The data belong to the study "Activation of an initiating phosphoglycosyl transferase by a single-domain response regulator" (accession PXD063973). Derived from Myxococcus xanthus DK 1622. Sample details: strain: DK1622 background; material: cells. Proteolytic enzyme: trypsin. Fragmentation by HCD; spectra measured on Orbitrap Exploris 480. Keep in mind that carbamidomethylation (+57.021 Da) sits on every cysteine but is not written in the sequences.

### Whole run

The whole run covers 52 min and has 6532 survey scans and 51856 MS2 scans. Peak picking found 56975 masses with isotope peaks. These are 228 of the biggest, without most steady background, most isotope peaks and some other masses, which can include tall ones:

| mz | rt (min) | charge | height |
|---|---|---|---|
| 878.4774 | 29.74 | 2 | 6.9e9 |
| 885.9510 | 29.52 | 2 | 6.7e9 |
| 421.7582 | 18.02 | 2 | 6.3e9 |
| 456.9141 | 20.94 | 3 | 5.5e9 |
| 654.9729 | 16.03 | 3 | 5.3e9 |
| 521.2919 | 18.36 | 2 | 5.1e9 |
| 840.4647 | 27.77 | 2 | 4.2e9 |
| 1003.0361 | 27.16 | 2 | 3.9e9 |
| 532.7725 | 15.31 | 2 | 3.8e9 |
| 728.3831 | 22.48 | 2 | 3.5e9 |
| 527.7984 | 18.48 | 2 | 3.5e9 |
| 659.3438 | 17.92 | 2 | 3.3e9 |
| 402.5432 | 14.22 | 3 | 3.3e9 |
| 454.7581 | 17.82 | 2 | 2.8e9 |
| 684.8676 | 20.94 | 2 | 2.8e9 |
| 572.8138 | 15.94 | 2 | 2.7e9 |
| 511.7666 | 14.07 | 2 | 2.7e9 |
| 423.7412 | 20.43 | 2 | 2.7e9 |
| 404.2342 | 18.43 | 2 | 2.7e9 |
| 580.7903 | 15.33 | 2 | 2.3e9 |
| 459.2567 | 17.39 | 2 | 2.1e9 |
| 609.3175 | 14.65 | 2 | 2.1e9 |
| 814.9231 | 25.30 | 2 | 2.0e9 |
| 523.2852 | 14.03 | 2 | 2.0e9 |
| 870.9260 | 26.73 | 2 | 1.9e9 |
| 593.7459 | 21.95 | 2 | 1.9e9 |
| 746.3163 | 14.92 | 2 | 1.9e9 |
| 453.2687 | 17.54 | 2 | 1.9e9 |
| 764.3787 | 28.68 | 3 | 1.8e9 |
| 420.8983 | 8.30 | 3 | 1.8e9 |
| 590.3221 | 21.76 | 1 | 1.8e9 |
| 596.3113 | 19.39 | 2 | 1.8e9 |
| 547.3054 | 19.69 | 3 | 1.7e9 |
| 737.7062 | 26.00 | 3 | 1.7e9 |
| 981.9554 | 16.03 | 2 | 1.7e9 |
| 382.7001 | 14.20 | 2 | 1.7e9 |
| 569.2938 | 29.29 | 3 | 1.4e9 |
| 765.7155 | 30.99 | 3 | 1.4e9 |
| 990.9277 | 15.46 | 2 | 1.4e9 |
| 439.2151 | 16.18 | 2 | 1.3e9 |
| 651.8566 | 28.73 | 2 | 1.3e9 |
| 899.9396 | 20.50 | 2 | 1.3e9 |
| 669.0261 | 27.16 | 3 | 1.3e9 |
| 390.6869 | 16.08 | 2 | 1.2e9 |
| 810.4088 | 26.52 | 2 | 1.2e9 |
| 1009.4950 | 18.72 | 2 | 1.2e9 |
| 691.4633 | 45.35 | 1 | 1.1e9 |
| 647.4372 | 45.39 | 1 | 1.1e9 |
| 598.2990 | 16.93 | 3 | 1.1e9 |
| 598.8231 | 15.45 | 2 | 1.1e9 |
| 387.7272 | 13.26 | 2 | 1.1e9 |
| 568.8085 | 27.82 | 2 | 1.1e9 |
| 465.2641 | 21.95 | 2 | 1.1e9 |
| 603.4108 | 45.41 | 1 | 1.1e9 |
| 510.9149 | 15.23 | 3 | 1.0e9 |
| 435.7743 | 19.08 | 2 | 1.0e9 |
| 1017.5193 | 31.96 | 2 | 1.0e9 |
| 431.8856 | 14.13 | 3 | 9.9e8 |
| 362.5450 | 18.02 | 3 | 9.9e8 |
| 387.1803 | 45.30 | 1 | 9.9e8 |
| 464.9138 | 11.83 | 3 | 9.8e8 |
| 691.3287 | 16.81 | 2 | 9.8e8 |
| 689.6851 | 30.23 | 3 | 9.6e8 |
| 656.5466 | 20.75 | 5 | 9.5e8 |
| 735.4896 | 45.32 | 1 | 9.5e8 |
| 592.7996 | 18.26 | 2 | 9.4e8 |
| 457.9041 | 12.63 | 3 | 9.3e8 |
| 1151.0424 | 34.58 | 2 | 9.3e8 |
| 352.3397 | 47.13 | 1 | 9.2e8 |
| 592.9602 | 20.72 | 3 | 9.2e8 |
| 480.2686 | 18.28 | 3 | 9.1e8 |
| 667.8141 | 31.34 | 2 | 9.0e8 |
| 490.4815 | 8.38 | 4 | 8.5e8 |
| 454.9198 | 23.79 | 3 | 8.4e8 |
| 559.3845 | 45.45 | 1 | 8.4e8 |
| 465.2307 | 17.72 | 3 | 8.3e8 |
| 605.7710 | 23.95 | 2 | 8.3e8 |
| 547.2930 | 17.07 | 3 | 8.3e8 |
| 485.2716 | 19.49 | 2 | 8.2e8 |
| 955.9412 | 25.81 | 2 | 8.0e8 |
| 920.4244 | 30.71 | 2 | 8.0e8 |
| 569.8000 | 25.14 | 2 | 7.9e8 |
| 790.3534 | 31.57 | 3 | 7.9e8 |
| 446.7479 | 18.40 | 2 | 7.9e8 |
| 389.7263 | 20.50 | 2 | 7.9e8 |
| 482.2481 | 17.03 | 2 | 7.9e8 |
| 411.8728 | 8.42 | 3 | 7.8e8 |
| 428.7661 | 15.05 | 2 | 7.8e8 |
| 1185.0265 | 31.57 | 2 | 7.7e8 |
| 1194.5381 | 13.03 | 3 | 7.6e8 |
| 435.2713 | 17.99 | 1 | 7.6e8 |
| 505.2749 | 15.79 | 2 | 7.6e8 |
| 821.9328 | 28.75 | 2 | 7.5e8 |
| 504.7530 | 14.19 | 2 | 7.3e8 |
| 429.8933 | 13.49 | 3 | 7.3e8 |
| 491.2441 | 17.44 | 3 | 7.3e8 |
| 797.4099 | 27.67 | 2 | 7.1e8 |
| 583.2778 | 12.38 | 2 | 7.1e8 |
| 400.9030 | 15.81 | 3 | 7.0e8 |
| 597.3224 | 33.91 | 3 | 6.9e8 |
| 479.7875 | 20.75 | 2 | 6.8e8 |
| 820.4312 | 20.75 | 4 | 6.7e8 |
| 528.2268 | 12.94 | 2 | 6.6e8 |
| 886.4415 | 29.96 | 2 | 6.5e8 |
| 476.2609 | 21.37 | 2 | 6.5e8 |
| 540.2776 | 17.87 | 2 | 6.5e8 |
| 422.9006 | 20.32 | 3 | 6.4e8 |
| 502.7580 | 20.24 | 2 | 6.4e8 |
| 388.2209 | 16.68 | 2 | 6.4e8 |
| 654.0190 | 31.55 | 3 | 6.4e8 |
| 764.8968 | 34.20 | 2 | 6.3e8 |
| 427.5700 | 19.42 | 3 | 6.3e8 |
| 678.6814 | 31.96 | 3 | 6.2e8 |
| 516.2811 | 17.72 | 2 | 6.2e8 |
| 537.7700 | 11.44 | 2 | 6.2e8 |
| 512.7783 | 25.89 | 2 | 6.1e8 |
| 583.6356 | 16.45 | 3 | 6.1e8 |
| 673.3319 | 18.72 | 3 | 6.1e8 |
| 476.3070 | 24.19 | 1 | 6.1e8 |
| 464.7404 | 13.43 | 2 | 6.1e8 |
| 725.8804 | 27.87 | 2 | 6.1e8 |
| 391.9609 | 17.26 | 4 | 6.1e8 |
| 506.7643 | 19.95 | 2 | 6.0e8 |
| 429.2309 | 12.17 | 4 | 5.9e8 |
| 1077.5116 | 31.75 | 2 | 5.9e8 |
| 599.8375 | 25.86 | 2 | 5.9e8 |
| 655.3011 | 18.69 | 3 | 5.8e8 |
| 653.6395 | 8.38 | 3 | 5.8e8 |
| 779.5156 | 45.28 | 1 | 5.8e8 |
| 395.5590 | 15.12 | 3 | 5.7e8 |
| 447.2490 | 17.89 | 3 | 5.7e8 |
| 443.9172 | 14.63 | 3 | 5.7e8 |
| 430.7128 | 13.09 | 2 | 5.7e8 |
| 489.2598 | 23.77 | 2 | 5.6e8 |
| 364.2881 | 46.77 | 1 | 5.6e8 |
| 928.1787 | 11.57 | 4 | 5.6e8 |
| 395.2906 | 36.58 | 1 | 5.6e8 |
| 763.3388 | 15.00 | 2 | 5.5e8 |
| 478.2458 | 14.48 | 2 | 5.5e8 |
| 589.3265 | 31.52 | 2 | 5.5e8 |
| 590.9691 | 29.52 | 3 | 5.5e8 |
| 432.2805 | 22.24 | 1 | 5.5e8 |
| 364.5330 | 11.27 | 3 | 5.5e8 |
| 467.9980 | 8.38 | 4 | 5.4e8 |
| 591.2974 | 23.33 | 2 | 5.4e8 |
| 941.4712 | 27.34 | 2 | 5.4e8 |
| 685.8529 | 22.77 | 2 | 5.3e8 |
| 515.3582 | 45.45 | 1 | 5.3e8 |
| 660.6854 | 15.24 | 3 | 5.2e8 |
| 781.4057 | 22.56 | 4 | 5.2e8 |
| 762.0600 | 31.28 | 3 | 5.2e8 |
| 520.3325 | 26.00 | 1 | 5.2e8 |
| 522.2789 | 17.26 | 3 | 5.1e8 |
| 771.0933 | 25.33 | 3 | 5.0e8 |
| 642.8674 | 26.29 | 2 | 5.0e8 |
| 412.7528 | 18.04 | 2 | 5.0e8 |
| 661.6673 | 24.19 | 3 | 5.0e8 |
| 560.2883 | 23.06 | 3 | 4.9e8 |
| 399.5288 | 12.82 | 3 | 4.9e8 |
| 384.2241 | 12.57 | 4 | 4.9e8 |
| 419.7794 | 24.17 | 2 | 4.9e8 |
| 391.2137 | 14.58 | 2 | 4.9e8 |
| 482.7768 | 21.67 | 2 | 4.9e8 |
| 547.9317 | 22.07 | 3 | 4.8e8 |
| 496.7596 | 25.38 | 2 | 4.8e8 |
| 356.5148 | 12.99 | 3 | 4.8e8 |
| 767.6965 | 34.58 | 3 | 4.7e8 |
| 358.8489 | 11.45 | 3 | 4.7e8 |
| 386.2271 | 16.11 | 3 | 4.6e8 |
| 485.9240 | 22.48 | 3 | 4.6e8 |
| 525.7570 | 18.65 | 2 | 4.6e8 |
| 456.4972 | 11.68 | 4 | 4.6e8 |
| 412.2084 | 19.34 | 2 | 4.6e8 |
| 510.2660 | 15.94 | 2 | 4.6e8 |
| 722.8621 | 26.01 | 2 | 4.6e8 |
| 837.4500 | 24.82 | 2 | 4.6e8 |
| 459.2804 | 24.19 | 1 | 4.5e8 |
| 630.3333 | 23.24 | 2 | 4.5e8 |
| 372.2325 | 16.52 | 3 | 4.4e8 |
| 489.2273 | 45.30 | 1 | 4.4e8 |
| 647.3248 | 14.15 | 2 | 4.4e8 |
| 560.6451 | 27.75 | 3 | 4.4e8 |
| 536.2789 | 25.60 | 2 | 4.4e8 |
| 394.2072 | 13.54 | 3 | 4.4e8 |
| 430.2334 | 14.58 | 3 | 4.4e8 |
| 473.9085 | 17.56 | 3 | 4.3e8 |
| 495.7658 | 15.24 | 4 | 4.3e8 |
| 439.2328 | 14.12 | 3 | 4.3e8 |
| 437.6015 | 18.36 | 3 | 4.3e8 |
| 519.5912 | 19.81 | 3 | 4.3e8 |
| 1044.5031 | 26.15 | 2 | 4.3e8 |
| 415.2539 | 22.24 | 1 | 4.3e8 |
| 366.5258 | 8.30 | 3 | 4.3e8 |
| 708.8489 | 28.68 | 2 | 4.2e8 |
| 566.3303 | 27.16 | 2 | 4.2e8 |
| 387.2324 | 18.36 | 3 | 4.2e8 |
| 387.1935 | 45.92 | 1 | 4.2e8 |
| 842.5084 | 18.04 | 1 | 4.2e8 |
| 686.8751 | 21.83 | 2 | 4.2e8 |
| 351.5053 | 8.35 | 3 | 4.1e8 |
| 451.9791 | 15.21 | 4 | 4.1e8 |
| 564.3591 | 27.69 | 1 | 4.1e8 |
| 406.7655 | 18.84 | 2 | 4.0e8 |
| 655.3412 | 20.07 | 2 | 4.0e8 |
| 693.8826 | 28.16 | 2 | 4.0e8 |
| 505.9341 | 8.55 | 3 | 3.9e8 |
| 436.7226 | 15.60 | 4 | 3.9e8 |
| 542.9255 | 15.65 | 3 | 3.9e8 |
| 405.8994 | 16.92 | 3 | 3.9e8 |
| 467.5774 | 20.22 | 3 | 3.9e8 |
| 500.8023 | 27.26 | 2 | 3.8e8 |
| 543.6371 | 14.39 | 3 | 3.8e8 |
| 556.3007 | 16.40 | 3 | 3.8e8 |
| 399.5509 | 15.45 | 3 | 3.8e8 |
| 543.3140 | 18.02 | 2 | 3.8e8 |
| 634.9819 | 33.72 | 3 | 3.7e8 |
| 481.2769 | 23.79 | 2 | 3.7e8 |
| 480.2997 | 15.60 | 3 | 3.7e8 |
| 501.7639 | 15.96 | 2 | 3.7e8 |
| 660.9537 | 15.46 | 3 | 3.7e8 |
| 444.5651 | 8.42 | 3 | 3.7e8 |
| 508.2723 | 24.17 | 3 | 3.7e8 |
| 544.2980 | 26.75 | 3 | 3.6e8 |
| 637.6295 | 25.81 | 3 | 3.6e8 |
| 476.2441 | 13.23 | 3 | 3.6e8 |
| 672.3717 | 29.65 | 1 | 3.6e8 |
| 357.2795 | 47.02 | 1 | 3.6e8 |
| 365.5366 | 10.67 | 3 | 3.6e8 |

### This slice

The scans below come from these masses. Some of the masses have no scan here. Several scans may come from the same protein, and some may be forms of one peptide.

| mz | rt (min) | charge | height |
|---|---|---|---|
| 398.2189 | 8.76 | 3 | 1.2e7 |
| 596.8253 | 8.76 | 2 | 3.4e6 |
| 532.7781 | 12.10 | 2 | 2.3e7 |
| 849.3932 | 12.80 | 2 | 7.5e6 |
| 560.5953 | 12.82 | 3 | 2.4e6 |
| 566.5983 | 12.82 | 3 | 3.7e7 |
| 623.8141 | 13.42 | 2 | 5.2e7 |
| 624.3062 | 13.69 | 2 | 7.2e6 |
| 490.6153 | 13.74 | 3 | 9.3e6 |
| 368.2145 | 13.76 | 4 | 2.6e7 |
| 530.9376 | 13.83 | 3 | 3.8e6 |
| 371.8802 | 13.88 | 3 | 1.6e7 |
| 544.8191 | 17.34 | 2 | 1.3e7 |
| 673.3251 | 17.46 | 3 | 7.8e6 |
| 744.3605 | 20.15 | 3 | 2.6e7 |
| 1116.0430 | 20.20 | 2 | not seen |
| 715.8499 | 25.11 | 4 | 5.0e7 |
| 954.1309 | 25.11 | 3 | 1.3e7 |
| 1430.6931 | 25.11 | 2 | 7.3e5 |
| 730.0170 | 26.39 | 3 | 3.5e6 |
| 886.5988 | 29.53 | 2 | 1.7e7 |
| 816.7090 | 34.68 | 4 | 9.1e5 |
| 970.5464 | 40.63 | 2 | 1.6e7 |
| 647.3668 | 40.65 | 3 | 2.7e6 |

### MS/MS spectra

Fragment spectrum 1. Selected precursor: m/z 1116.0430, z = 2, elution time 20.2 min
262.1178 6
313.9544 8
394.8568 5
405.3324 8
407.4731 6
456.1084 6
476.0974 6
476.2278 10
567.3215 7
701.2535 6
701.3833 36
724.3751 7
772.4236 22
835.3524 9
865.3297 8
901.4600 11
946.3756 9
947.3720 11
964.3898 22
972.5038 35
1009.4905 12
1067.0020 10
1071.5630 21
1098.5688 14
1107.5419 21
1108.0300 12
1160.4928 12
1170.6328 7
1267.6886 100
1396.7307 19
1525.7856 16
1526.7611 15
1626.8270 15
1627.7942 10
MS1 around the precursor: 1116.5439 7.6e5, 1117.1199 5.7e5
Call: VNFDETEEPVVAEAPKEEAK (99%)
Fragment annotation:
262.12: int NF
476.23: y4+
701.38: y6+
772.42: y7+
835.35: b7+
901.46: y8+
946.38: b8-H2O+
947.37: b8-NH3+
964.39: b8+
972.50: y9+
1009.49: y18++
1071.56: y10+
1107.54: p-NH3++
1160.49: b10+
1170.63: y11+
1267.69: y12+
1396.73: y13+
1525.79: y14+
1626.83: y15+

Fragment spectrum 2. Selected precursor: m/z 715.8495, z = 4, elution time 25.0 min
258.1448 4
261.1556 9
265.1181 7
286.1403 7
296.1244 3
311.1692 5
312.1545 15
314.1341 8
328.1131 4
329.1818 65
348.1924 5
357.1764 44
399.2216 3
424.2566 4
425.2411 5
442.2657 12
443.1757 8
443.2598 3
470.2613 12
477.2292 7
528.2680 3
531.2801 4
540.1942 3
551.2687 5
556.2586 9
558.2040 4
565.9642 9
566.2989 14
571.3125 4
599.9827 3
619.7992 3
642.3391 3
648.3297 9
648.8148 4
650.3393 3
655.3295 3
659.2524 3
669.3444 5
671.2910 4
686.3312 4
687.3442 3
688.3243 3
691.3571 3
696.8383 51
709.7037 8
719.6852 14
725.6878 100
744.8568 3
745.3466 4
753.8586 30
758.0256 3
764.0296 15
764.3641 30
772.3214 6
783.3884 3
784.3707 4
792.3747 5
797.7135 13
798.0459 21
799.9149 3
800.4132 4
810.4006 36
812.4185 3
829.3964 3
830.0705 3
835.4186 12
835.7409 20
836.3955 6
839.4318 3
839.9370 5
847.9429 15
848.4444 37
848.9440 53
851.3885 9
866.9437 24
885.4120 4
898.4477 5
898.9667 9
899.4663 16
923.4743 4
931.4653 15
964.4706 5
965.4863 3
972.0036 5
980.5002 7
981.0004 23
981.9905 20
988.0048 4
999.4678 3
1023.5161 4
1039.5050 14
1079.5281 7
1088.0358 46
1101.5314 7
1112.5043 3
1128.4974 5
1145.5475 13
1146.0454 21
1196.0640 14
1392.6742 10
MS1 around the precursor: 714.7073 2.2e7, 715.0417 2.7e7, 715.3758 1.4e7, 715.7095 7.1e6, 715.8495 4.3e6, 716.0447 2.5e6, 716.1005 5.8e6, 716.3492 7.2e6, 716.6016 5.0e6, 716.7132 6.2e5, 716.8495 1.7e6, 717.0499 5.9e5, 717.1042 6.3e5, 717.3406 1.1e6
Call: AGDIITDPDTEILNPGHHICTISEGGK (99%)
Fragment annotation:
261.16: y3+
286.14: int GDI
296.12: int TDP-H2O
314.13: int TDP
328.11: int DPD
329.18: a4+
357.18: b4+
399.22: int GDII
442.27: a5+
443.18: int PDTE
470.26: b5+
477.23: y5+
551.27: y10++
556.26: int PDTEI
571.31: b6+
619.80: y11++
669.34: int PDTEIL
686.33: b7+
688.32: y13-NH3++
691.36: y7+
696.84: y13++
725.69: y20+++
744.86: y14-H2O++
745.35: y14-NH3++
753.86: y14++
764.03: y21+++
764.36: y21+++ iso1
783.39: b8+
797.71: y22+++
798.05: y22+++ iso1
810.40: y15++
835.42: y23+++
851.39: y8+
866.94: y16++
931.47: y17++
964.47: y9+
981.99: y18++
999.47: b10+
1039.51: y19++
1079.53: y20-NH3++
1088.04: y20++
1101.53: y10+
1128.50: b11+
1145.55: y21++
1146.05: y21++ iso1
1196.06: y22++
1392.67: y13+

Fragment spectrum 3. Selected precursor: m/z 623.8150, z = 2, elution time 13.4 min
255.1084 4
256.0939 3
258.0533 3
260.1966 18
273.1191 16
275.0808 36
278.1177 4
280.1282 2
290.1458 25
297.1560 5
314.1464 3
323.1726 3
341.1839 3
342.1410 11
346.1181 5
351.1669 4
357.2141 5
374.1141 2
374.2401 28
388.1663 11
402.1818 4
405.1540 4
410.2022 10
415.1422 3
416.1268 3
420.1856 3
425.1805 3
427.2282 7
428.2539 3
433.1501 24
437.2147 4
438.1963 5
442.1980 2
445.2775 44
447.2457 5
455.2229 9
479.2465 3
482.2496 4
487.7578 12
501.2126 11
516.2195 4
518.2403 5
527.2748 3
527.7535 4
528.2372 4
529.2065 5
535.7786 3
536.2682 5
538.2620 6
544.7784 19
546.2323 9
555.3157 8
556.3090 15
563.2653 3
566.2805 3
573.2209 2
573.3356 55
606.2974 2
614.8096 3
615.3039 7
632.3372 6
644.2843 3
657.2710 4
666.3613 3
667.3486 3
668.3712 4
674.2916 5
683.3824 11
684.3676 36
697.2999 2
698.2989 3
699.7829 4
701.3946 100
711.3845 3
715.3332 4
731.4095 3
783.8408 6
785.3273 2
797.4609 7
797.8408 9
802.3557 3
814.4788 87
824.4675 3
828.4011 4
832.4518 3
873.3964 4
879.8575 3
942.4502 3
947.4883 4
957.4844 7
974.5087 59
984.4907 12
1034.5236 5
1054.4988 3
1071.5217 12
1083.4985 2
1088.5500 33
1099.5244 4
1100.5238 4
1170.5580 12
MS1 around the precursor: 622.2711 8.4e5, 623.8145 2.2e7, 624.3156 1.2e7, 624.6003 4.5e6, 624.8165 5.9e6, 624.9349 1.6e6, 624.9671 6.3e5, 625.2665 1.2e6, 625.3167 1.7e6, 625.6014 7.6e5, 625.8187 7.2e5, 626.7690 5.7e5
Call: SANCLQQANIK (99%)
Fragment annotation:
255.11: b3-H2O+
256.09: b3-NH3+
260.20: y2+
273.12: b3+
275.08: int NC
314.15: int QAN
346.12: int ANC
357.21: y3-NH3+
374.24: y3+
388.17: int NCL
402.18: int CLQ
405.15: a4+
415.14: b4-H2O+
416.13: b4-NH3+
427.23: int QANI
428.25: y4-NH3+
433.15: b4+
445.28: y4+
479.25: y8-NH3++
487.76: y8++
518.24: a5+
529.21: b5-NH3+
536.27: y9-NH3++
544.78: y9++
546.23: b5+
556.31: y5-NH3+
573.34: y5+
614.81: p-H2O++
615.30: p-NH3++
657.27: b6-NH3+
674.29: b6+
684.37: y6-NH3+
701.39: y6+
785.33: b7-NH3+
802.36: b7+
814.48: y7+
873.40: b8+
957.48: y8-NH3+
974.51: y8+
1071.52: y9-NH3+
1083.50: b10-NH3+
1088.55: y9+
1100.52: b10+

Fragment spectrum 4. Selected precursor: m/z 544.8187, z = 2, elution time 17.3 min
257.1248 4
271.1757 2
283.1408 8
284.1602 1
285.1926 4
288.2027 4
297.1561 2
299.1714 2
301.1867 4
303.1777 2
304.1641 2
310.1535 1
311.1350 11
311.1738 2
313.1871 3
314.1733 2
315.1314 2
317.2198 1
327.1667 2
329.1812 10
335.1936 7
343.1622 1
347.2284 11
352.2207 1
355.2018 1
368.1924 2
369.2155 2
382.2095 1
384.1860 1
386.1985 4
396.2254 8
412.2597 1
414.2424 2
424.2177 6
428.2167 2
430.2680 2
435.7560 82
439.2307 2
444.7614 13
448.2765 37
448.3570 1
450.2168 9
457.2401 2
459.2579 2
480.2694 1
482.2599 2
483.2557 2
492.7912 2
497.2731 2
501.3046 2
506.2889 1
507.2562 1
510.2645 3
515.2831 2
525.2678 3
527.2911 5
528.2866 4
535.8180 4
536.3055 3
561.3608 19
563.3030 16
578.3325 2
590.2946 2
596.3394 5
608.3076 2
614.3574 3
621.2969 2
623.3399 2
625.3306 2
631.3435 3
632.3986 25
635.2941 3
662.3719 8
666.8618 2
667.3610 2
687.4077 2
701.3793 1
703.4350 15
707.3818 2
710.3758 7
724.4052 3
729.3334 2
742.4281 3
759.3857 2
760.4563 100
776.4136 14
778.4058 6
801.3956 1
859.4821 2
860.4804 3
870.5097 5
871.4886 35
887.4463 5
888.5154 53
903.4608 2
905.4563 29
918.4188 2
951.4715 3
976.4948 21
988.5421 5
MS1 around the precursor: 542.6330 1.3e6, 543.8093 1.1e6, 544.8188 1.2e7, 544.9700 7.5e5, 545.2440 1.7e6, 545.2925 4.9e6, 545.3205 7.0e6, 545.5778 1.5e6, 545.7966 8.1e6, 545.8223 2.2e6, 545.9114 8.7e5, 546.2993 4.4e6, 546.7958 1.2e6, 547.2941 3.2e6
Call: SLQGAAITTVK (99%)
Fragment annotation:
257.12: int QGA
299.17: int LQG
301.19: a3+
311.17: b3-H2O+
313.19: int GAAI
329.18: b3+
347.23: y3+
352.22: y7++
368.19: b4-H2O+
430.27: y4-H2O+
435.76: y9-H2O++
439.23: b5-H2O+
444.76: y9++
448.28: y4+
457.24: b5+
492.79: y10-NH3++
501.30: y10++
510.26: b6-H2O+
535.82: p-H2O++
536.31: p-NH3++
561.36: y5+
632.40: y6+
703.44: y7+
724.41: b8-H2O+
760.46: y8+
870.51: y9-H2O+
871.49: y9-NH3+
888.52: y9+

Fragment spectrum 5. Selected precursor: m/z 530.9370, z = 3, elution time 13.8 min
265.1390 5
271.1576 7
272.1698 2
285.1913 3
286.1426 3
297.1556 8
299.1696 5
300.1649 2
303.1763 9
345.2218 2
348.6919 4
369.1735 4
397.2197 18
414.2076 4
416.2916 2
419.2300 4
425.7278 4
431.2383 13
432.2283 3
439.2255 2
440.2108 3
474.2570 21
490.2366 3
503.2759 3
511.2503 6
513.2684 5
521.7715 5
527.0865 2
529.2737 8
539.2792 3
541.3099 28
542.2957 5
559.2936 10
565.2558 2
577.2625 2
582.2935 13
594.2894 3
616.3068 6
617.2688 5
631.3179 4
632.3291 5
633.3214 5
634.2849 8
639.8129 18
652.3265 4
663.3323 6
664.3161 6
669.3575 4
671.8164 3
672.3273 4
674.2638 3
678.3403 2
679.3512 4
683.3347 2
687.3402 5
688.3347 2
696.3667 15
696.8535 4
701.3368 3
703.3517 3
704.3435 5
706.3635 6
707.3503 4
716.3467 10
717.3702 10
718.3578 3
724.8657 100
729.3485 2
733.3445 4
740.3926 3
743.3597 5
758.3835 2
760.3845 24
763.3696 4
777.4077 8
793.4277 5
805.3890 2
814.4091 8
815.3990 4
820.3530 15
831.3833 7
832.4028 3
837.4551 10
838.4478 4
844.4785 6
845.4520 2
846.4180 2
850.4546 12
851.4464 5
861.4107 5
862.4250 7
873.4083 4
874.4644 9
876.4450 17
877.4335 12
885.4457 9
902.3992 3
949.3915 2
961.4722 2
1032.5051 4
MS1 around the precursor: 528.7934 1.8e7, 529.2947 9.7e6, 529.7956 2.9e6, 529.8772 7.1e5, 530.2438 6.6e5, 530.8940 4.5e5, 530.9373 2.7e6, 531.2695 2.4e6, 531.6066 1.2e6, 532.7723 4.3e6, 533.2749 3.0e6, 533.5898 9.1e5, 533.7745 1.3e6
Call: AAGIDRTEAFQQGAR (99%)
Fragment annotation:
303.18: y3+
414.21: y4-NH3+
431.24: y4+
559.29: y5+
582.29: y10++
639.81: y11++
664.32: b13-H2O++
687.34: y12-H2O++
696.37: y12++
706.36: y6+
716.35: y13-NH3++
724.87: y13++
760.38: y14++
777.41: y7+
814.41: b8+
885.45: b9+
1032.51: b10+

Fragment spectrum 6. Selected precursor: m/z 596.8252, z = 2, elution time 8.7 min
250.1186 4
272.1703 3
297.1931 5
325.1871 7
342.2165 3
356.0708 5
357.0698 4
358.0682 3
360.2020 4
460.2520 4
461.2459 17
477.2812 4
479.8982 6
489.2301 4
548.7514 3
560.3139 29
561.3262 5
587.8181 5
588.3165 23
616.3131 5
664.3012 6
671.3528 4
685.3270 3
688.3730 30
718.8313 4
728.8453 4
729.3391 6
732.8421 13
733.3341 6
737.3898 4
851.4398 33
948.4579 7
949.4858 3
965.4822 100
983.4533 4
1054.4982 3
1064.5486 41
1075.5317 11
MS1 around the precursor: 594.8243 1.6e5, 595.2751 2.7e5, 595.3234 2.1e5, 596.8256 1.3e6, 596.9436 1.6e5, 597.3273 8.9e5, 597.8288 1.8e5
Call: KVNYQVTNAR (99%)
Fragment annotation:
325.19: b3-NH3+
342.22: b3+
360.20: y3+
461.25: y4+
560.31: y5+
587.82: p-H2O++
588.32: p-NH3++
616.31: b5-NH3+
671.35: y6-NH3+
688.37: y6+
851.44: y7+
948.46: y8-NH3+
965.48: y8+
1064.55: y9+

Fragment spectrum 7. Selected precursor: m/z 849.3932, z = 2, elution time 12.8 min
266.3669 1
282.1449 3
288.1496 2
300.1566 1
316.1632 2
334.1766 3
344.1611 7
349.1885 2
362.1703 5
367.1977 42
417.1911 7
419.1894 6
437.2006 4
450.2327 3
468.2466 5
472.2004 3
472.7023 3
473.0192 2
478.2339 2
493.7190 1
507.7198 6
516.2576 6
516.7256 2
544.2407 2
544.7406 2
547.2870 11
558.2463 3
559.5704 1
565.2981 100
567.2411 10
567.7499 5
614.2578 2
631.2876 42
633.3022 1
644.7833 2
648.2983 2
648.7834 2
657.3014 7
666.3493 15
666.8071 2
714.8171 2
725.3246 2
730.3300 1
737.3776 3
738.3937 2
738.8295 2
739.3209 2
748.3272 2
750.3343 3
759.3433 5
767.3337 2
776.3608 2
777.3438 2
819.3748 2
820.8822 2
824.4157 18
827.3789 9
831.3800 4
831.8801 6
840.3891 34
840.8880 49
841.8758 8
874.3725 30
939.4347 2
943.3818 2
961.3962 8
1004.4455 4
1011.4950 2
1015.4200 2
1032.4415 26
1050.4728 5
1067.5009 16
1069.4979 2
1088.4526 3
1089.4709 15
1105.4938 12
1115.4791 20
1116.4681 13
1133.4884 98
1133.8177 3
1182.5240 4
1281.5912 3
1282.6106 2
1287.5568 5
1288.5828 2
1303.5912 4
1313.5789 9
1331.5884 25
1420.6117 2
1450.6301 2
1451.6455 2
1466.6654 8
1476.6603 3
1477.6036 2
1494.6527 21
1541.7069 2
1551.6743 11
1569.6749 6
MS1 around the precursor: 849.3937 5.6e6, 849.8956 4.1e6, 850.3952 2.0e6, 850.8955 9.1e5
Call: RMEVDQDSATPTYGK (99%)
Fragment annotation:
282.14: int TPT-H2O
288.15: b2+
300.16: int TPT
344.16: int PTY-H2O
349.19: y3-H2O+
362.17: int PTY
367.20: y3+
417.19: b3+
419.19: int PTYG
450.23: y4-H2O+
468.25: y4+
472.20: b8-H2O++
472.70: b8-H2O++ iso1
507.72: b9-H2O++
516.26: b4+
516.73: b9++
547.29: y5-H2O+
558.25: b10-H2O++
565.30: y5+
567.24: b10++
614.26: b5-NH3+
631.29: b5+
657.30: b12-H2O++
666.35: y6+
737.38: y7+
738.83: b13-H2O++
739.32: b13-NH3++
759.34: b6+
767.33: b14-H2O++
824.42: y8+
840.39: p-H2O++
840.89: p-NH3++
874.37: b7+
939.43: y9+
943.38: b8-H2O+
961.40: b8+
1004.45: a9+
1015.42: b9-NH3+
1032.44: b9+
1050.47: y10-NH3+
1067.50: y10+
1105.49: a10+
1115.48: b10-H2O+
1116.47: b10-NH3+
1133.49: b10+
1182.52: y11+
1281.59: y12+
1303.59: a12+
1313.58: b12-H2O+
1331.59: b12+
1466.67: a13+
1476.66: b13-H2O+
1494.65: b13+
1551.67: b14+

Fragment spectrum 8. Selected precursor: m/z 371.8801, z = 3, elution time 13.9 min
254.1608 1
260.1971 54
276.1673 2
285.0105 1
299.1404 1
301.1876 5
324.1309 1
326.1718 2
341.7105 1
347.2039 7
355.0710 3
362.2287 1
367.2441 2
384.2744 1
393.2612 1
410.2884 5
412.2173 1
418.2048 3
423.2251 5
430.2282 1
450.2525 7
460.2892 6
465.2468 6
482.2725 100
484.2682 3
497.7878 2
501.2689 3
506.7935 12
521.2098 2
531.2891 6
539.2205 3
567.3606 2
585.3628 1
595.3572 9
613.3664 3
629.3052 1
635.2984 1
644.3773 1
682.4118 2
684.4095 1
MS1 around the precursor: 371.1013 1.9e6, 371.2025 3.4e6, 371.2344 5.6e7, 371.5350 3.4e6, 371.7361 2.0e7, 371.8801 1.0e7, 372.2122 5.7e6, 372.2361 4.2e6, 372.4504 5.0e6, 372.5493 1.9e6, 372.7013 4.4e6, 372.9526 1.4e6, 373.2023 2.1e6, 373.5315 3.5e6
Call: TLRIEAEGPK (99%)
Fragment annotation:
301.19: y3+
412.22: y4-H2O+
430.23: y4+
450.25: y8++
484.27: b9++
497.79: y9-H2O++
501.27: y5+
506.79: y9++
595.36: b5-H2O+
613.37: b5+
684.41: b6+

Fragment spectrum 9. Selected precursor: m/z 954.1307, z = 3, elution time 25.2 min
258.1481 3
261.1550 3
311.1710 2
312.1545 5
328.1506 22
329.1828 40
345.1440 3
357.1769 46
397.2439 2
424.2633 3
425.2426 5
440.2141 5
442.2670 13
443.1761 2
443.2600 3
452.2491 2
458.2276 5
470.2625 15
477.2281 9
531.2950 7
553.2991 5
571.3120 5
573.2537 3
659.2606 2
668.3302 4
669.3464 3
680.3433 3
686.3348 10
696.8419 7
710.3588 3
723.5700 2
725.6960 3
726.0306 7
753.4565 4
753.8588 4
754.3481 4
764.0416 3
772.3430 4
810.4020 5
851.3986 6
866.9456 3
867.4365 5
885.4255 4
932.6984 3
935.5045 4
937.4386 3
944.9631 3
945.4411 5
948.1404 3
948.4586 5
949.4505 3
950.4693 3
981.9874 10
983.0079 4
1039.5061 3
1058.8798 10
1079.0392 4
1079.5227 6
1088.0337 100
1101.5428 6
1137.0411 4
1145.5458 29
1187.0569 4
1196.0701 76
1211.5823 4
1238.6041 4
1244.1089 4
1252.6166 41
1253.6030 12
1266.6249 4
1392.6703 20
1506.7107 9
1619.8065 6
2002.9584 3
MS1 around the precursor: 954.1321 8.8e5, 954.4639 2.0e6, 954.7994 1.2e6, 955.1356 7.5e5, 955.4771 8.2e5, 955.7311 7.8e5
The same neutral mass as scan 2, at another charge and at about the same time. Recurring here: that scan's y14++, y15++, y16++, y18++, y19++, y20++, y21++ and y22++.
Call: AGDIITDPDTEILNPGHHICTISEGGK (99%)
Fragment annotation:
261.16: y3+
329.18: a4+
357.18: b4+
442.27: a5+
443.18: int PDTE
452.25: b5-H2O+
470.26: b5+
477.23: y5+
553.30: b6-H2O+
571.31: b6+
668.33: b7-H2O+
669.35: int PDTEIL
686.33: b7+
696.84: y13++
753.86: y14++
810.40: y15++
851.40: y8+
866.95: y16++
948.14: p-H2O+++
948.46: p-NH3+++
981.99: y18++
1039.51: y19++
1079.04: y20-H2O++
1079.52: y20-NH3++
1088.03: y20++
1101.54: y10+
1137.04: y21-NH3++
1145.55: y21++
1187.06: y22-H2O++
1196.07: y22++
1238.60: y11+
1244.11: y23-NH3++
1252.62: y23++
1392.67: y13+
1506.71: y14+
1619.81: y15+

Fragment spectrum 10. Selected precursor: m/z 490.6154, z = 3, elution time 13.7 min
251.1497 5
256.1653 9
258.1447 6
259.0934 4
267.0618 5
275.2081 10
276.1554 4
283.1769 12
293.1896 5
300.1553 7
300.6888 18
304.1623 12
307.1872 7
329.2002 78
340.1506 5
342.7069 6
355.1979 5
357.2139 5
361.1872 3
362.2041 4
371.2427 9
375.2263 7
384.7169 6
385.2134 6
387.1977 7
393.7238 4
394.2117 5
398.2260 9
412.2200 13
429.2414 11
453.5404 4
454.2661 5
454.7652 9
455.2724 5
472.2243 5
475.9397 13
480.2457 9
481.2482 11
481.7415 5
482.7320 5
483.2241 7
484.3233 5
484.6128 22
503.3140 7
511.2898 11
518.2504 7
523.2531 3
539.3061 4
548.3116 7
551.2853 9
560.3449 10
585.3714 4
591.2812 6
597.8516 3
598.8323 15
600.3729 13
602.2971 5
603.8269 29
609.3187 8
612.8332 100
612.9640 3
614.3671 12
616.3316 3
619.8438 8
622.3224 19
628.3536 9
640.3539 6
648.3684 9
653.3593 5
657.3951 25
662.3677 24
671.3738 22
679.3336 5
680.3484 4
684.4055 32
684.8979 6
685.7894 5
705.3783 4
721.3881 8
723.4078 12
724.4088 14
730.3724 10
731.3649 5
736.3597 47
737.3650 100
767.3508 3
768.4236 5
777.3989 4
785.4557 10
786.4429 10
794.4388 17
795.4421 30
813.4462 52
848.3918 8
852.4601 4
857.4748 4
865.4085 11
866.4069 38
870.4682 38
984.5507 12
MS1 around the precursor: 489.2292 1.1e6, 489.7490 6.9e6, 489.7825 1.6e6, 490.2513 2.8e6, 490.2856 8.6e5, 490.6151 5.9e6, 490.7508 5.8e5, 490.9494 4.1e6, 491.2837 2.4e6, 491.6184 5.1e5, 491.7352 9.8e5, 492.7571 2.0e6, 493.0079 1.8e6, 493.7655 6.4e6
Compared with scan 8, this peptide measures about 356.21 Da heavier. Recurring here: scan 8's b6+. Moved by the same mass, divided by the ion's charge: scan 8's b9++ to 662.37 (b12++ here), y3+ to 657.40 (y6+ here), y4+ to 786.44 (y7+ here), y5+ to 857.47 (y8+ here), y8++ to 628.35 (y11++ here).
Call: TLRIEAEGPKEVK (99%)
Fragment annotation:
258.14: int KE
283.18: int GPK
300.69: y5++
307.19: b5++
329.20: y6++
342.71: b6++
355.20: int PKE
357.21: y3-H2O+
371.24: b3+
375.23: y3+
384.72: y7-H2O++
385.21: y7-NH3++
393.72: y7++
398.23: b7-H2O++
412.22: int EGPK
429.24: y8++
454.27: int PKEV
484.32: b4+
484.61: p-H2O+++
503.31: y4+
539.31: b10-H2O++
548.31: b10++
600.37: y5+
603.83: b11-H2O++
612.83: b11++
619.84: y11-NH3++
628.35: y11++
653.36: b12-H2O++
657.40: y6+
662.37: b12++
684.41: b6+
684.90: y12++
768.42: y7-H2O+
785.46: a7+
786.44: y7+
795.44: b7-H2O+
813.45: b7+
852.46: b8-H2O+
857.47: y8+
870.47: b8+
Probably mixed in: LEGAQGFEK, 2+, precursor 489.75. Ions: y2+ 276.16, b3+ 300.16, y4+ 480.25, y7+ 736.36, y8+ 865.41

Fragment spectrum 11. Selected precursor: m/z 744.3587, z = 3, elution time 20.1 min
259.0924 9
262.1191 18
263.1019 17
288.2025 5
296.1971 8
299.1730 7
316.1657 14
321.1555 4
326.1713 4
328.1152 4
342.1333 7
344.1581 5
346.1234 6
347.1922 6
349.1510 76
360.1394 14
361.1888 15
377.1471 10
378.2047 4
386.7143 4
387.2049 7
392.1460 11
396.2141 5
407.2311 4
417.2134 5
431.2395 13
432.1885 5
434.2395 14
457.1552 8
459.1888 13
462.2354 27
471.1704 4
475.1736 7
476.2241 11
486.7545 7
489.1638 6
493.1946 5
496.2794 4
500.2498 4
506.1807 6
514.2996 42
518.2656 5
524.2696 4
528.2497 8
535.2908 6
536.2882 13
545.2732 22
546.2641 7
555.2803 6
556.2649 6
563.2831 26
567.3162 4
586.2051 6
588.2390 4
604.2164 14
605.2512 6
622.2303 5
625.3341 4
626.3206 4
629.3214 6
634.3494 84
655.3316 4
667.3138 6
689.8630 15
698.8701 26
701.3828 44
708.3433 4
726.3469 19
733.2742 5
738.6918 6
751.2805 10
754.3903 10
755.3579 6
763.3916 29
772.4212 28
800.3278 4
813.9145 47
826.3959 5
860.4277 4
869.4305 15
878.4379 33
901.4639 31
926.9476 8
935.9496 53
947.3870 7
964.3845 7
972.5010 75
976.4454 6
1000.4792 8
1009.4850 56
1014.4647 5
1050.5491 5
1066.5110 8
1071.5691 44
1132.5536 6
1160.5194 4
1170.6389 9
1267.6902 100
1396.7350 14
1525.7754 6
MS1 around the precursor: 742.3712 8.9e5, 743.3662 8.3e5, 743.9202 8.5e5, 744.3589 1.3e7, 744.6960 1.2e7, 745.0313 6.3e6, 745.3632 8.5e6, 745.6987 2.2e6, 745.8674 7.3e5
Same neutral mass as scan 1, in a different charge state and at about the same time. Recurring here: that scan's y8+, y9+, y10+, y11+, y12+, y13+, y14+ and y18++.
Call: VNFDETEEPVVAEAPKEEAK (99%)
Fragment annotation:
259.09: int EE
262.12: int NF
263.10: int FD
296.20: int PVV
326.17: int EPV
328.12: int DET-H2O
344.16: b3-NH3+
346.12: int DET
347.19: y3+
360.14: int ETE
361.19: b3+
377.15: int NFD
378.20: y7-NH3++
386.71: y7++
392.15: int FDE
459.19: b4-NH3+
486.75: y9++
493.19: int FDET
496.28: int PVVAE
536.29: y10++
555.28: int PKEEA
567.32: int PVVAEA
605.25: b5+
634.35: y12++
689.86: y13-H2O++
698.87: y13++
701.38: y6+
738.69: p-NH3+++
754.39: y14-H2O++
763.39: y14++
772.42: y7+
813.91: y15++
901.46: y8+
926.95: y17-H2O++
935.95: y17++
964.38: b8+
972.50: y9+
1000.48: y18-H2O++
1009.49: y18++
1066.51: y19++
1071.57: y10+
1160.52: b10+
1170.64: y11+
1267.69: y12+
1396.74: y13+
1525.78: y14+

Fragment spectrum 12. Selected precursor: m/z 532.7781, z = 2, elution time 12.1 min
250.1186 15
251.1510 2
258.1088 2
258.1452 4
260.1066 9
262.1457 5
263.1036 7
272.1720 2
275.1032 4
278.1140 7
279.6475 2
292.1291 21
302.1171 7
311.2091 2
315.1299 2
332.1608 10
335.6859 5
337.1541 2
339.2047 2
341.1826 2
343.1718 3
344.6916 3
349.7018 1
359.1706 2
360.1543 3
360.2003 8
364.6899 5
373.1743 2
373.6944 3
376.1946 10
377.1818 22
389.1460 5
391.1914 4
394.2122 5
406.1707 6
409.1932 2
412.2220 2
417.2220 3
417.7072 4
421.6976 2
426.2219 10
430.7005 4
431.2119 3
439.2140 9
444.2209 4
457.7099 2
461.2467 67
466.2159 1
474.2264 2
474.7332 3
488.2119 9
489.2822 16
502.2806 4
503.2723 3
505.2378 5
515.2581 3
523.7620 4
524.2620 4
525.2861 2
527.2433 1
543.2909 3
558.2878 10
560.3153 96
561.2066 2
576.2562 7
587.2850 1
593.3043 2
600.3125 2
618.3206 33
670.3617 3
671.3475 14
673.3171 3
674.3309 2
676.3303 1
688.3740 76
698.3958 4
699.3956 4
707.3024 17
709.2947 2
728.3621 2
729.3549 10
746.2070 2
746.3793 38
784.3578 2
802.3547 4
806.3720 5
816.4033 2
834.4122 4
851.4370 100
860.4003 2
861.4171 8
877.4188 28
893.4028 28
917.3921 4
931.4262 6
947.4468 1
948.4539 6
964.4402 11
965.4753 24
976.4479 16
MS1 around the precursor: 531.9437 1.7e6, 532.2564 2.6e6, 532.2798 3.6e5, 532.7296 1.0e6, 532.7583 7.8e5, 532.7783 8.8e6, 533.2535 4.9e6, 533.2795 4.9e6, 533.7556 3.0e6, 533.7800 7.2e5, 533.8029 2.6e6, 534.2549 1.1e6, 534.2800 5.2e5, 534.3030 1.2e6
Against scan 6, the neutral mass is about 128.09 Da lighter. Recurring here: scan 6's y3+, y4+, y5+, y6+, y7+ and y8+.
Call: VNYQVTNAR (99%)
Fragment annotation:
250.12: int NY-CO
278.11: int NY
292.13: int YQ
335.69: y6-H2O++
343.17: y3-NH3+
344.69: y6++
359.17: b3-H2O+
360.15: b3-NH3+
360.20: y3+
377.18: b3+
406.17: int NYQ
417.71: y7-NH3++
426.22: y7++
444.22: y4-NH3+
461.25: y4+
474.73: y8-NH3++
488.21: b4-NH3+
505.24: b4+
524.26: p-NH3++
543.29: y5-NH3+
560.32: y5+
587.29: b5-NH3+
670.36: y6-H2O+
671.35: y6-NH3+
688.37: y6+
834.41: y7-NH3+
851.44: y7+
948.45: y8-NH3+
965.48: y8+
Probably mixed in: VASVMNAEDK, 2+, precursor 532.26. Ions: b3+ 258.15, y6+ 707.30, y7+ 806.37, y8+ 893.40, y9+ 964.44

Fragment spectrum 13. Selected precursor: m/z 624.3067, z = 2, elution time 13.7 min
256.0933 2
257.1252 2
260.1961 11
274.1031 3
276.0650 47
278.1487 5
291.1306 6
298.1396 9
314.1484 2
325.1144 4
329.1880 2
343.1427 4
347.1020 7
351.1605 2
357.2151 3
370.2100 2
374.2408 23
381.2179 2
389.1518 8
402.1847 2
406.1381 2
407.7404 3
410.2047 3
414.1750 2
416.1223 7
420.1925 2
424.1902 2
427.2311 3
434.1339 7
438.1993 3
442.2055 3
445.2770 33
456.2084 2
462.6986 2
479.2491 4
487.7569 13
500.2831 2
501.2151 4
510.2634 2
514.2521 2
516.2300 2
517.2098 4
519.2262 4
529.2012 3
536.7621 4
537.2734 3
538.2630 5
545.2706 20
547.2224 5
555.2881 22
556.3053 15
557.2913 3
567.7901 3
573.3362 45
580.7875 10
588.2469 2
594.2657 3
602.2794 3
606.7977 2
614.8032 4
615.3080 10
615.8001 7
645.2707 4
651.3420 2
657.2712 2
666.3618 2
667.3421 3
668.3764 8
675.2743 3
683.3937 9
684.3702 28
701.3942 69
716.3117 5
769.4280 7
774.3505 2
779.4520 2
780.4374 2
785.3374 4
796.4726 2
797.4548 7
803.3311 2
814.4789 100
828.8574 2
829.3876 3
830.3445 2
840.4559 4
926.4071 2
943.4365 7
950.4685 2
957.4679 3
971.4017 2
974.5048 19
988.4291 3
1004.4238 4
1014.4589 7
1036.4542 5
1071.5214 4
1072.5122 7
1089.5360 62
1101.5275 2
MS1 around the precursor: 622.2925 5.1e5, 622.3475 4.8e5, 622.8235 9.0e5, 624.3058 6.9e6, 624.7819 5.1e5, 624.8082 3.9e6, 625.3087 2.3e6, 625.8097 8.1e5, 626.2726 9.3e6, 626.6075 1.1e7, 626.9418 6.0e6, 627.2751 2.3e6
Relative to scan 3, the neutral mass is about 0.98 Da heavier. The peaks in common include that scan's y2+, y3+, y4+, y5+, y6+, y7+, y8+ and y8++. Shifted by that mass: that scan's b3+ to 274.10, b4+ to 434.13, b5+ to 547.22, b6+ to 675.27, b7+ to 803.33.
Call: SAN[+0.9840]CLQQANIK (99%)
Fragment annotation:
256.09: b3-H2O+
257.13: int QQ
260.20: y2+
274.10: b3+
276.07: int N[+0.9840]C
314.15: int QAN
347.10: int AN[+0.9840]C
357.22: y3-NH3+
370.21: int LQQ
374.24: y3+
389.15: int N[+0.9840]CL
406.14: a4+
407.74: y7++
416.12: b4-H2O+
427.23: int QANI
434.13: b4+
442.21: int QQAN
445.28: y4+
479.25: y8-NH3++
487.76: y8++
517.21: int N[+0.9840]CLQ
519.23: a5+
529.20: b5-H2O+
536.76: y9-NH3++
545.27: y9++
547.22: b5+
556.31: y5-NH3+
573.34: y5+
580.79: y10++
615.31: p-H2O++
615.80: p-NH3++
657.27: b6-H2O+
675.27: b6+
684.37: y6-NH3+
701.39: y6+
797.45: y7-NH3+
803.33: b7+
814.48: y7+
971.40: b9-NH3+
974.50: y8+
1072.51: y9-NH3+
1089.54: y9+

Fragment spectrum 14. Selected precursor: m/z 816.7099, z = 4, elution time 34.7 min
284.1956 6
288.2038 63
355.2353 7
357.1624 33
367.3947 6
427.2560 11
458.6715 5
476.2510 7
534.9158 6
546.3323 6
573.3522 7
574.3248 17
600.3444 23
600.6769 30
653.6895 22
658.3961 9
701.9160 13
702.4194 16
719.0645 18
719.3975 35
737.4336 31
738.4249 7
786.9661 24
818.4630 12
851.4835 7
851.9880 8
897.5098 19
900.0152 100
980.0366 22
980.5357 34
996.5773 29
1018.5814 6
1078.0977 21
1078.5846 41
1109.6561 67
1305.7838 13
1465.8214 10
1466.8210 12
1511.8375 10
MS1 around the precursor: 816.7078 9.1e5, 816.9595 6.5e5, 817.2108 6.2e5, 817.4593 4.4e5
Call: VLAALADKDVIPVCPEVASGLPVPRPPVDLR (90%)
Fragment annotation:
284.20: b3+
288.20: y2+
355.24: b4+
357.16: int PVC
546.33: b11-H2O++
573.35: y10++
600.34: y17+++
600.68: y17+++ iso1
653.69: y18+++
658.40: y12++
701.92: y13++
702.42: y13++ iso1
719.06: y20+++
719.40: y20+++ iso1
737.43: y14++
786.97: y15++
851.48: y16++
851.99: y16++ iso1
897.51: b9+
900.02: y17++
980.04: y18++
980.54: y18++ iso1
996.58: b10+
1078.10: y20++
1109.66: b11+
1305.78: b13+
1465.82: b14+
1466.82: b14+ iso1

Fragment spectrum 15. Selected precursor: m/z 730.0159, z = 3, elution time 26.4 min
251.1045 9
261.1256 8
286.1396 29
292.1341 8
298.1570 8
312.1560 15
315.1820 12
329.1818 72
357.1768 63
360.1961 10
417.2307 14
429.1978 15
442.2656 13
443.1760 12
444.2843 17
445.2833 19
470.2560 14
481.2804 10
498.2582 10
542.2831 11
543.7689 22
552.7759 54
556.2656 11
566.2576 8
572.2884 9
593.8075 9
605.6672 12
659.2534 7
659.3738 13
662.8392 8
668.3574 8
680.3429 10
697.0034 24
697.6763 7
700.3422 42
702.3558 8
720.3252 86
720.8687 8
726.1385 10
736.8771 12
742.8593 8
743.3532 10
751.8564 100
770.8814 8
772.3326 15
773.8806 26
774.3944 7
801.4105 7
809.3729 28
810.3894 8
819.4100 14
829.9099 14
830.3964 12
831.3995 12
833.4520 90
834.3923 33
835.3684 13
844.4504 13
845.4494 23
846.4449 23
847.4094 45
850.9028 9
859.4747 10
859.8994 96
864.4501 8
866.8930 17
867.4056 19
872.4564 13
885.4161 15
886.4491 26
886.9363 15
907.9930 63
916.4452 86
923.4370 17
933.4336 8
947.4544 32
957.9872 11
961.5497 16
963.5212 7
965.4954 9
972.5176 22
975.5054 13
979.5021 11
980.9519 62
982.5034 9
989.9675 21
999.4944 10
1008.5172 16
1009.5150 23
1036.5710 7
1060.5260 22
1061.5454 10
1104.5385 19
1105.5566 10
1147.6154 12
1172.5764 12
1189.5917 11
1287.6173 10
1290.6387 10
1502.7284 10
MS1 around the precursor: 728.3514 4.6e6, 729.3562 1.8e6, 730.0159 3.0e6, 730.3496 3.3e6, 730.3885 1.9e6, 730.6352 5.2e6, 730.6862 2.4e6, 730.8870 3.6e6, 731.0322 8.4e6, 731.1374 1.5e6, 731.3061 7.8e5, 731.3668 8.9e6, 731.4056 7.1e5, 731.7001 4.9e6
Relative to scan 2, this peptide measures about 672.34 Da lighter. Recurring here: scan 2's b4+ and b5+. Shifted by that mass, divided by the ion's charge: that scan's y9+ to 292.13 (y2+ here), y10+ to 429.20 (y3+ here), y13+ to 720.33 (y6+ here), y20++ to 751.86 (y13++ here), y21++ to 809.37 (y14++ here).
Call: AGDIITDPDTEILNPGHHIC (99%)
Fragment annotation:
286.14: int GDI
292.13: y2+
329.18: a4+
357.18: b4+
429.20: y3+
442.27: a5+
443.18: int PDTE
470.26: b5+
542.28: int PGHHI
556.27: int PDTEI
566.26: y4+
720.33: y6+
742.86: y13-H2O++
743.35: y13-NH3++
751.86: y13++
809.37: y14++
850.90: y15-H2O++
859.90: y15++
916.45: y16++
947.45: y8+
1060.53: y9+
1172.58: y10-NH3+
1189.59: y10+
1290.64: y11+
1502.73: y13+

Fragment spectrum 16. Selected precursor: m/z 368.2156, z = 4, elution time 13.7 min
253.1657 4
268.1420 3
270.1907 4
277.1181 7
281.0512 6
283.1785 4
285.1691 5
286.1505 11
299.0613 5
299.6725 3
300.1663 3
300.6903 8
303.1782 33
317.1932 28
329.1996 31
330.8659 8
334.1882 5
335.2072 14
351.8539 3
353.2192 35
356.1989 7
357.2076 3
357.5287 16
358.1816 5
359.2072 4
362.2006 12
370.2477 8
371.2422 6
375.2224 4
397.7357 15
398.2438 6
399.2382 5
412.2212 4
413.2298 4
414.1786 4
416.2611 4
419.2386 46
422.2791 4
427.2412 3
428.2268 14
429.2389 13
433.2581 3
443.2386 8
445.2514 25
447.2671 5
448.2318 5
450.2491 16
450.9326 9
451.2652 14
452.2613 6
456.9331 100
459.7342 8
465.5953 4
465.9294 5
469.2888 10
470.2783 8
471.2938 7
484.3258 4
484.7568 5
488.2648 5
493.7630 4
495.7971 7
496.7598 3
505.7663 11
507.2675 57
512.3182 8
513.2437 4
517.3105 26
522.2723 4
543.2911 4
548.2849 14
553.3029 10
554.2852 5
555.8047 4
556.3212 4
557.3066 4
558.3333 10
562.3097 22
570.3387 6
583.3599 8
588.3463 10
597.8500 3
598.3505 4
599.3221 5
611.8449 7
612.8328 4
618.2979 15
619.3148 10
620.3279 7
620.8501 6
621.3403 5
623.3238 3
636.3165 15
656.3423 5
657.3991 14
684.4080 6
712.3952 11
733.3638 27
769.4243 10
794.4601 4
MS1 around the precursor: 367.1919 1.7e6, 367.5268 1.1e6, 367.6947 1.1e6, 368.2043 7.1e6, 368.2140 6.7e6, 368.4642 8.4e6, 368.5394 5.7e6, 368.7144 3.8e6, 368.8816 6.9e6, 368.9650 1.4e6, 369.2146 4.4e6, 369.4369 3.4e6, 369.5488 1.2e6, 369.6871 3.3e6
Same neutral mass as scan 10, at another charge and at about the same time. Recurring here: scan 10's b4+, b6+, b11++, y3+, y5++, y6+, y6++ and y8++.
Call: TLRIEAEGPKEVK (90%)
Fragment annotation:
283.18: int GPK
300.69: y5++
329.20: y6++
334.19: b6-NH3++
357.21: y3-H2O+
371.24: b3+
375.22: y3+
399.24: int RIE
412.22: int EGPK
419.24: y11+++
429.24: y8++
456.93: y12+++
484.33: b4+
484.76: y9-H2O++
493.76: y9++
512.32: int LRIE
612.83: b11++
657.40: y6+
684.41: b6+
769.42: y7-NH3+
Probably mixed in: QKLPEGFQR, 3+, precursor 368.20. Ions: y2+ 303.18, b3+ 370.25, y3+ 450.25, y4+ 507.27, y6+ 733.36

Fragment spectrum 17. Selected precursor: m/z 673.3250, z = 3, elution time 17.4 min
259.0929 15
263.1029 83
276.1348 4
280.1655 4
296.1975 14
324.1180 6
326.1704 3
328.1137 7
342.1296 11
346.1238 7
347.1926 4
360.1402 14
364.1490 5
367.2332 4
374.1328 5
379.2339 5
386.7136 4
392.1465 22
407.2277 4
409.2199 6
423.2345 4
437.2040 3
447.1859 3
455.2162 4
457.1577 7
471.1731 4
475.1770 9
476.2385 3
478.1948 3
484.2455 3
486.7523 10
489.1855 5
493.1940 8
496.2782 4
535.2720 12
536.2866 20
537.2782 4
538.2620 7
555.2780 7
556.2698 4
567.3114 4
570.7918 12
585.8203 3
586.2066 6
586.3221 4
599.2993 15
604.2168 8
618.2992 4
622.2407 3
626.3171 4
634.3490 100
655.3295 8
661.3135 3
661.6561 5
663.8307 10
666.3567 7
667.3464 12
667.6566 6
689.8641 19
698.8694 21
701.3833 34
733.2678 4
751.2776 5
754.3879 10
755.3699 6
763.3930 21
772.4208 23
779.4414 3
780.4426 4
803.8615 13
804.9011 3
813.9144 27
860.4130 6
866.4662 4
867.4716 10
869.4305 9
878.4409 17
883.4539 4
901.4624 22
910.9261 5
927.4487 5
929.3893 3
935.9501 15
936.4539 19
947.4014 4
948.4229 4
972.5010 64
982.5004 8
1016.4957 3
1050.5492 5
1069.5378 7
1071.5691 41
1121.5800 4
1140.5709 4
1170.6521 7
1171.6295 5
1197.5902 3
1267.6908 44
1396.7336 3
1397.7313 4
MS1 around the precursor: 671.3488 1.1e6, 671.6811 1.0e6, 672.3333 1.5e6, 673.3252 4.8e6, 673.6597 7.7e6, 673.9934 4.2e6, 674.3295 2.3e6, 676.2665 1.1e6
Against scan 11, this peptide measures about 213.10 Da lighter. Recurring here: that scan's y10++, y12+, y12++, y13+, y13++, y14++, y15++ and y17++. Shifted by that mass: that scan's b5+ to 392.15 (b3+ here), b8+ to 751.28 (b6+ here), b10+ to 947.40 (b8+ here).
Call: FDETEEPVVAEAPKEEAK (99%)
Fragment annotation:
259.09: int EE
263.10: b2+
296.20: int PVV
326.17: int EPV
328.11: int DET-H2O
342.13: int ETE-H2O
346.12: int DET
347.19: y3+
360.14: int ETE
364.15: a3+
367.23: int PVVA
374.13: b3-H2O+
386.71: y7++
392.15: b3+
455.22: int EEPV
476.24: y4+
486.75: y9++
489.19: int ETEE
493.19: b4+
496.28: int PVVAE
536.29: y10++
555.28: int PKEEA
567.31: int PVVAEA
585.82: y11++
586.32: y5-H2O+
622.24: b5+
634.35: y12++
667.66: p-NH3+++
689.86: y13-H2O++
698.87: y13++
701.38: y6+
733.27: b6-H2O+
751.28: b6+
754.39: y14-H2O++
763.39: y14++
772.42: y7+
813.91: y15++
869.43: y16-H2O++
878.44: y16++
883.45: y8-H2O+
901.46: y8+
929.39: b8-H2O+
935.95: y17++
936.45: y17++ iso1
947.40: b8+
972.50: y9+
1071.57: y10+
1267.69: y12+
1396.73: y13+
1397.73: y13+ iso1

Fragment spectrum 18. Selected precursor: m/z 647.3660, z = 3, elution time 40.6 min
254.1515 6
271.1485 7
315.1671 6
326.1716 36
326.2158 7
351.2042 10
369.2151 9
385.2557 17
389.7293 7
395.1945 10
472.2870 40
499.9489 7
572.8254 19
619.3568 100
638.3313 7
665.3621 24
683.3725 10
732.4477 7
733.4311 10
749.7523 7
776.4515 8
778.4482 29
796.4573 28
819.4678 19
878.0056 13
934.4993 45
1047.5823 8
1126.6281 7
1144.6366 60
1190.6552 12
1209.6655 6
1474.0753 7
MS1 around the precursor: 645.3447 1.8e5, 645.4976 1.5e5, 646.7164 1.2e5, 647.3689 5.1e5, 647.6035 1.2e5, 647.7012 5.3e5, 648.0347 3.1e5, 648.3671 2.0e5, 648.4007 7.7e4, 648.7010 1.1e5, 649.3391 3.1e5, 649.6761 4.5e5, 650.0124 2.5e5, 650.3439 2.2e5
Call: VAGSPIGTIPIDSLFSPIR (99%)
Fragment annotation:
315.17: b4+
326.17: int PID
369.22: int PIGT
385.26: y3+
472.29: y4+
572.83: y10++
619.36: y5+
665.36: b8-H2O+
683.37: b8+
732.45: y6+
778.45: b9-H2O+
796.46: b9+
819.47: y7+
934.50: y8+
1047.58: y9+
1126.63: y10-H2O+
1144.64: y10+

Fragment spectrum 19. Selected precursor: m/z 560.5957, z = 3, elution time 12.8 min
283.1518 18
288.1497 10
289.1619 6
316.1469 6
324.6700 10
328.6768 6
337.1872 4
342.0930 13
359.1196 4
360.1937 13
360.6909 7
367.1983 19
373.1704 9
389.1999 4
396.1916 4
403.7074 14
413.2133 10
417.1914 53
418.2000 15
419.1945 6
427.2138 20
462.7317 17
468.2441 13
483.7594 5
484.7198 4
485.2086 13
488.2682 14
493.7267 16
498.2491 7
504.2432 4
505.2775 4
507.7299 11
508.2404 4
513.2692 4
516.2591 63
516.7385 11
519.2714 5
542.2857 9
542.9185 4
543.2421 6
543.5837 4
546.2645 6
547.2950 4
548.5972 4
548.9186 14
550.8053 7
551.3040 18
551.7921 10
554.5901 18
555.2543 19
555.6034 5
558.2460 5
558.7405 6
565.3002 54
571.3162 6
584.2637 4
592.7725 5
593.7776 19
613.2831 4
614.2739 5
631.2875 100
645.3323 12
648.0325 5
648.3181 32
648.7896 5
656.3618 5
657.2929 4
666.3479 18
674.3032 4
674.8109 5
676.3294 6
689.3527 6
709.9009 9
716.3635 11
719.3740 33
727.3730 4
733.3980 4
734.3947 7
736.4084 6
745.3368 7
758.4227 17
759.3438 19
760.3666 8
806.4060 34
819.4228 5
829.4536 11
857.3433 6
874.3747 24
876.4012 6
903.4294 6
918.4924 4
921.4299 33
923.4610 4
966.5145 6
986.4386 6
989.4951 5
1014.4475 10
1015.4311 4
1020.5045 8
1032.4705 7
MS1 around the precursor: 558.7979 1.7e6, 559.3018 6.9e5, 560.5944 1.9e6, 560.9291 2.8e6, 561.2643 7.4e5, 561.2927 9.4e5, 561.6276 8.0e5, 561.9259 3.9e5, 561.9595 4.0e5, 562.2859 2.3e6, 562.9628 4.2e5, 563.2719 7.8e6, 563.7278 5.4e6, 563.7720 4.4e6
Against scan 7, this peptide measures about 18.01 Da lighter. Shared peaks include scan 7's b4+, b5+, b6+, b7+, y3+, y4+, y5+ and y6+. Shifted by that mass, divided by the ion's charge: that scan's b10++ to 558.25, y8+ to 806.41, y9+ to 921.43.
Call: RMEVDQDS[-18.0106]ATPTYGK (60%); alternatively RMEVDQDSAT[-18.0106]PTYGK (20%)
Fragment annotation for the first candidate:
283.15: y5++
288.15: b2+
316.15: b5++
324.67: y6-H2O++
359.12: int DQD
360.19: y7-H2O++
367.20: y3+
389.20: a3+
403.71: y8++
417.19: b3+
419.19: int PTYG
468.24: y4+
488.27: a4+
498.25: b4-H2O+
516.26: b4+
516.74: y10-NH3++
547.30: y5-H2O+
554.59: p-H2O+++
558.25: b10++
565.30: y5+
613.28: b5-H2O+
631.29: b5+
648.79: b12-NH3++
657.29: b12++
666.35: y6+
719.37: y7-H2O+
759.34: b6+
806.41: y8+
857.34: b7-NH3+
874.37: b7+
903.43: y9-H2O+
921.43: y9+
1032.47: y10-NH3+

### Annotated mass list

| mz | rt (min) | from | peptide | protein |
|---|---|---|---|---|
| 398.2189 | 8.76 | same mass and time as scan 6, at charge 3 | KVNYQVTNAR | rpoA |
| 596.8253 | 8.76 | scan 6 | KVNYQVTNAR | rpoA |
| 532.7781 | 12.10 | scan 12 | VNYQVTNAR | rpoA |
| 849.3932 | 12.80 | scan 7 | RMEVDQDSATPTYGK | rpoA |
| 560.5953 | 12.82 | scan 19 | RMEVDQDS[-18.0106]ATPTYGK (uncertain) | rpoA, if the peptide is right |
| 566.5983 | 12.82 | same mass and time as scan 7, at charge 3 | RMEVDQDSATPTYGK | rpoA |
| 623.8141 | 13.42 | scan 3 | SANCLQQANIK | rpoA |
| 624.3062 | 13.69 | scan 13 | SAN[+0.9840]CLQQANIK | rpoA |
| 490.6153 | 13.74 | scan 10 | TLRIEAEGPKEVK | rpoA |
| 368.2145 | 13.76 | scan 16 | TLRIEAEGPKEVK | rpoA |
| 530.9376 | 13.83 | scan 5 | AAGIDRTEAFQQGAR | Uncharacterized protein (Q1D8V7) |
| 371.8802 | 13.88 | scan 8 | TLRIEAEGPK | rpoA |
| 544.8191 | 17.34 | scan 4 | SLQGAAITTVK | rpoA |
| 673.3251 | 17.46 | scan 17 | FDETEEPVVAEAPKEEAK | rpoA |
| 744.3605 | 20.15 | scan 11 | VNFDETEEPVVAEAPKEEAK | rpoA |
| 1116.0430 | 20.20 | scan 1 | VNFDETEEPVVAEAPKEEAK | rpoA |
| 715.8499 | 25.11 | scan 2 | AGDIITDPDTEILNPGHHICTISEGGK | rpoA |
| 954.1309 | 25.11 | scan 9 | AGDIITDPDTEILNPGHHICTISEGGK | rpoA |
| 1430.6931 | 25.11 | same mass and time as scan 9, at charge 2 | AGDIITDPDTEILNPGHHICTISEGGK | rpoA |
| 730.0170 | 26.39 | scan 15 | AGDIITDPDTEILNPGHHIC | rpoA |
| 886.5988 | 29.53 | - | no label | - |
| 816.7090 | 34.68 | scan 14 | VLAALADKDVIPVCPEVASGLPVPRPPVDLR | Uncharacterized protein (Q1D8V7) |
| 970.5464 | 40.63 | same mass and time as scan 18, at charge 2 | VAGSPIGTIPIDSLFSPIR | rpoA |
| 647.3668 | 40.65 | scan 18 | VAGSPIGTIPIDSLFSPIR | rpoA |

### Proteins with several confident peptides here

- Scans 1, 2, 3, 4, 6, 7, 8, 9, 10, 11, 12, 13, 15, 16, 17 and 18: 12 peptides of DNA-directed RNA polymerase subunit alpha (rpoA, Q1D748). These scans cover residues 18-32, 57-67, 106-145, 166-194, 235-254 and 272-282 of its 340 residues. Scan 19 may belong here too.
- Scans 5 and 14: 2 peptides of Uncharacterized protein (MXAN_2699, Q1D8V7). These scans cover residues 25-55 and 73-87 of its 145 residues.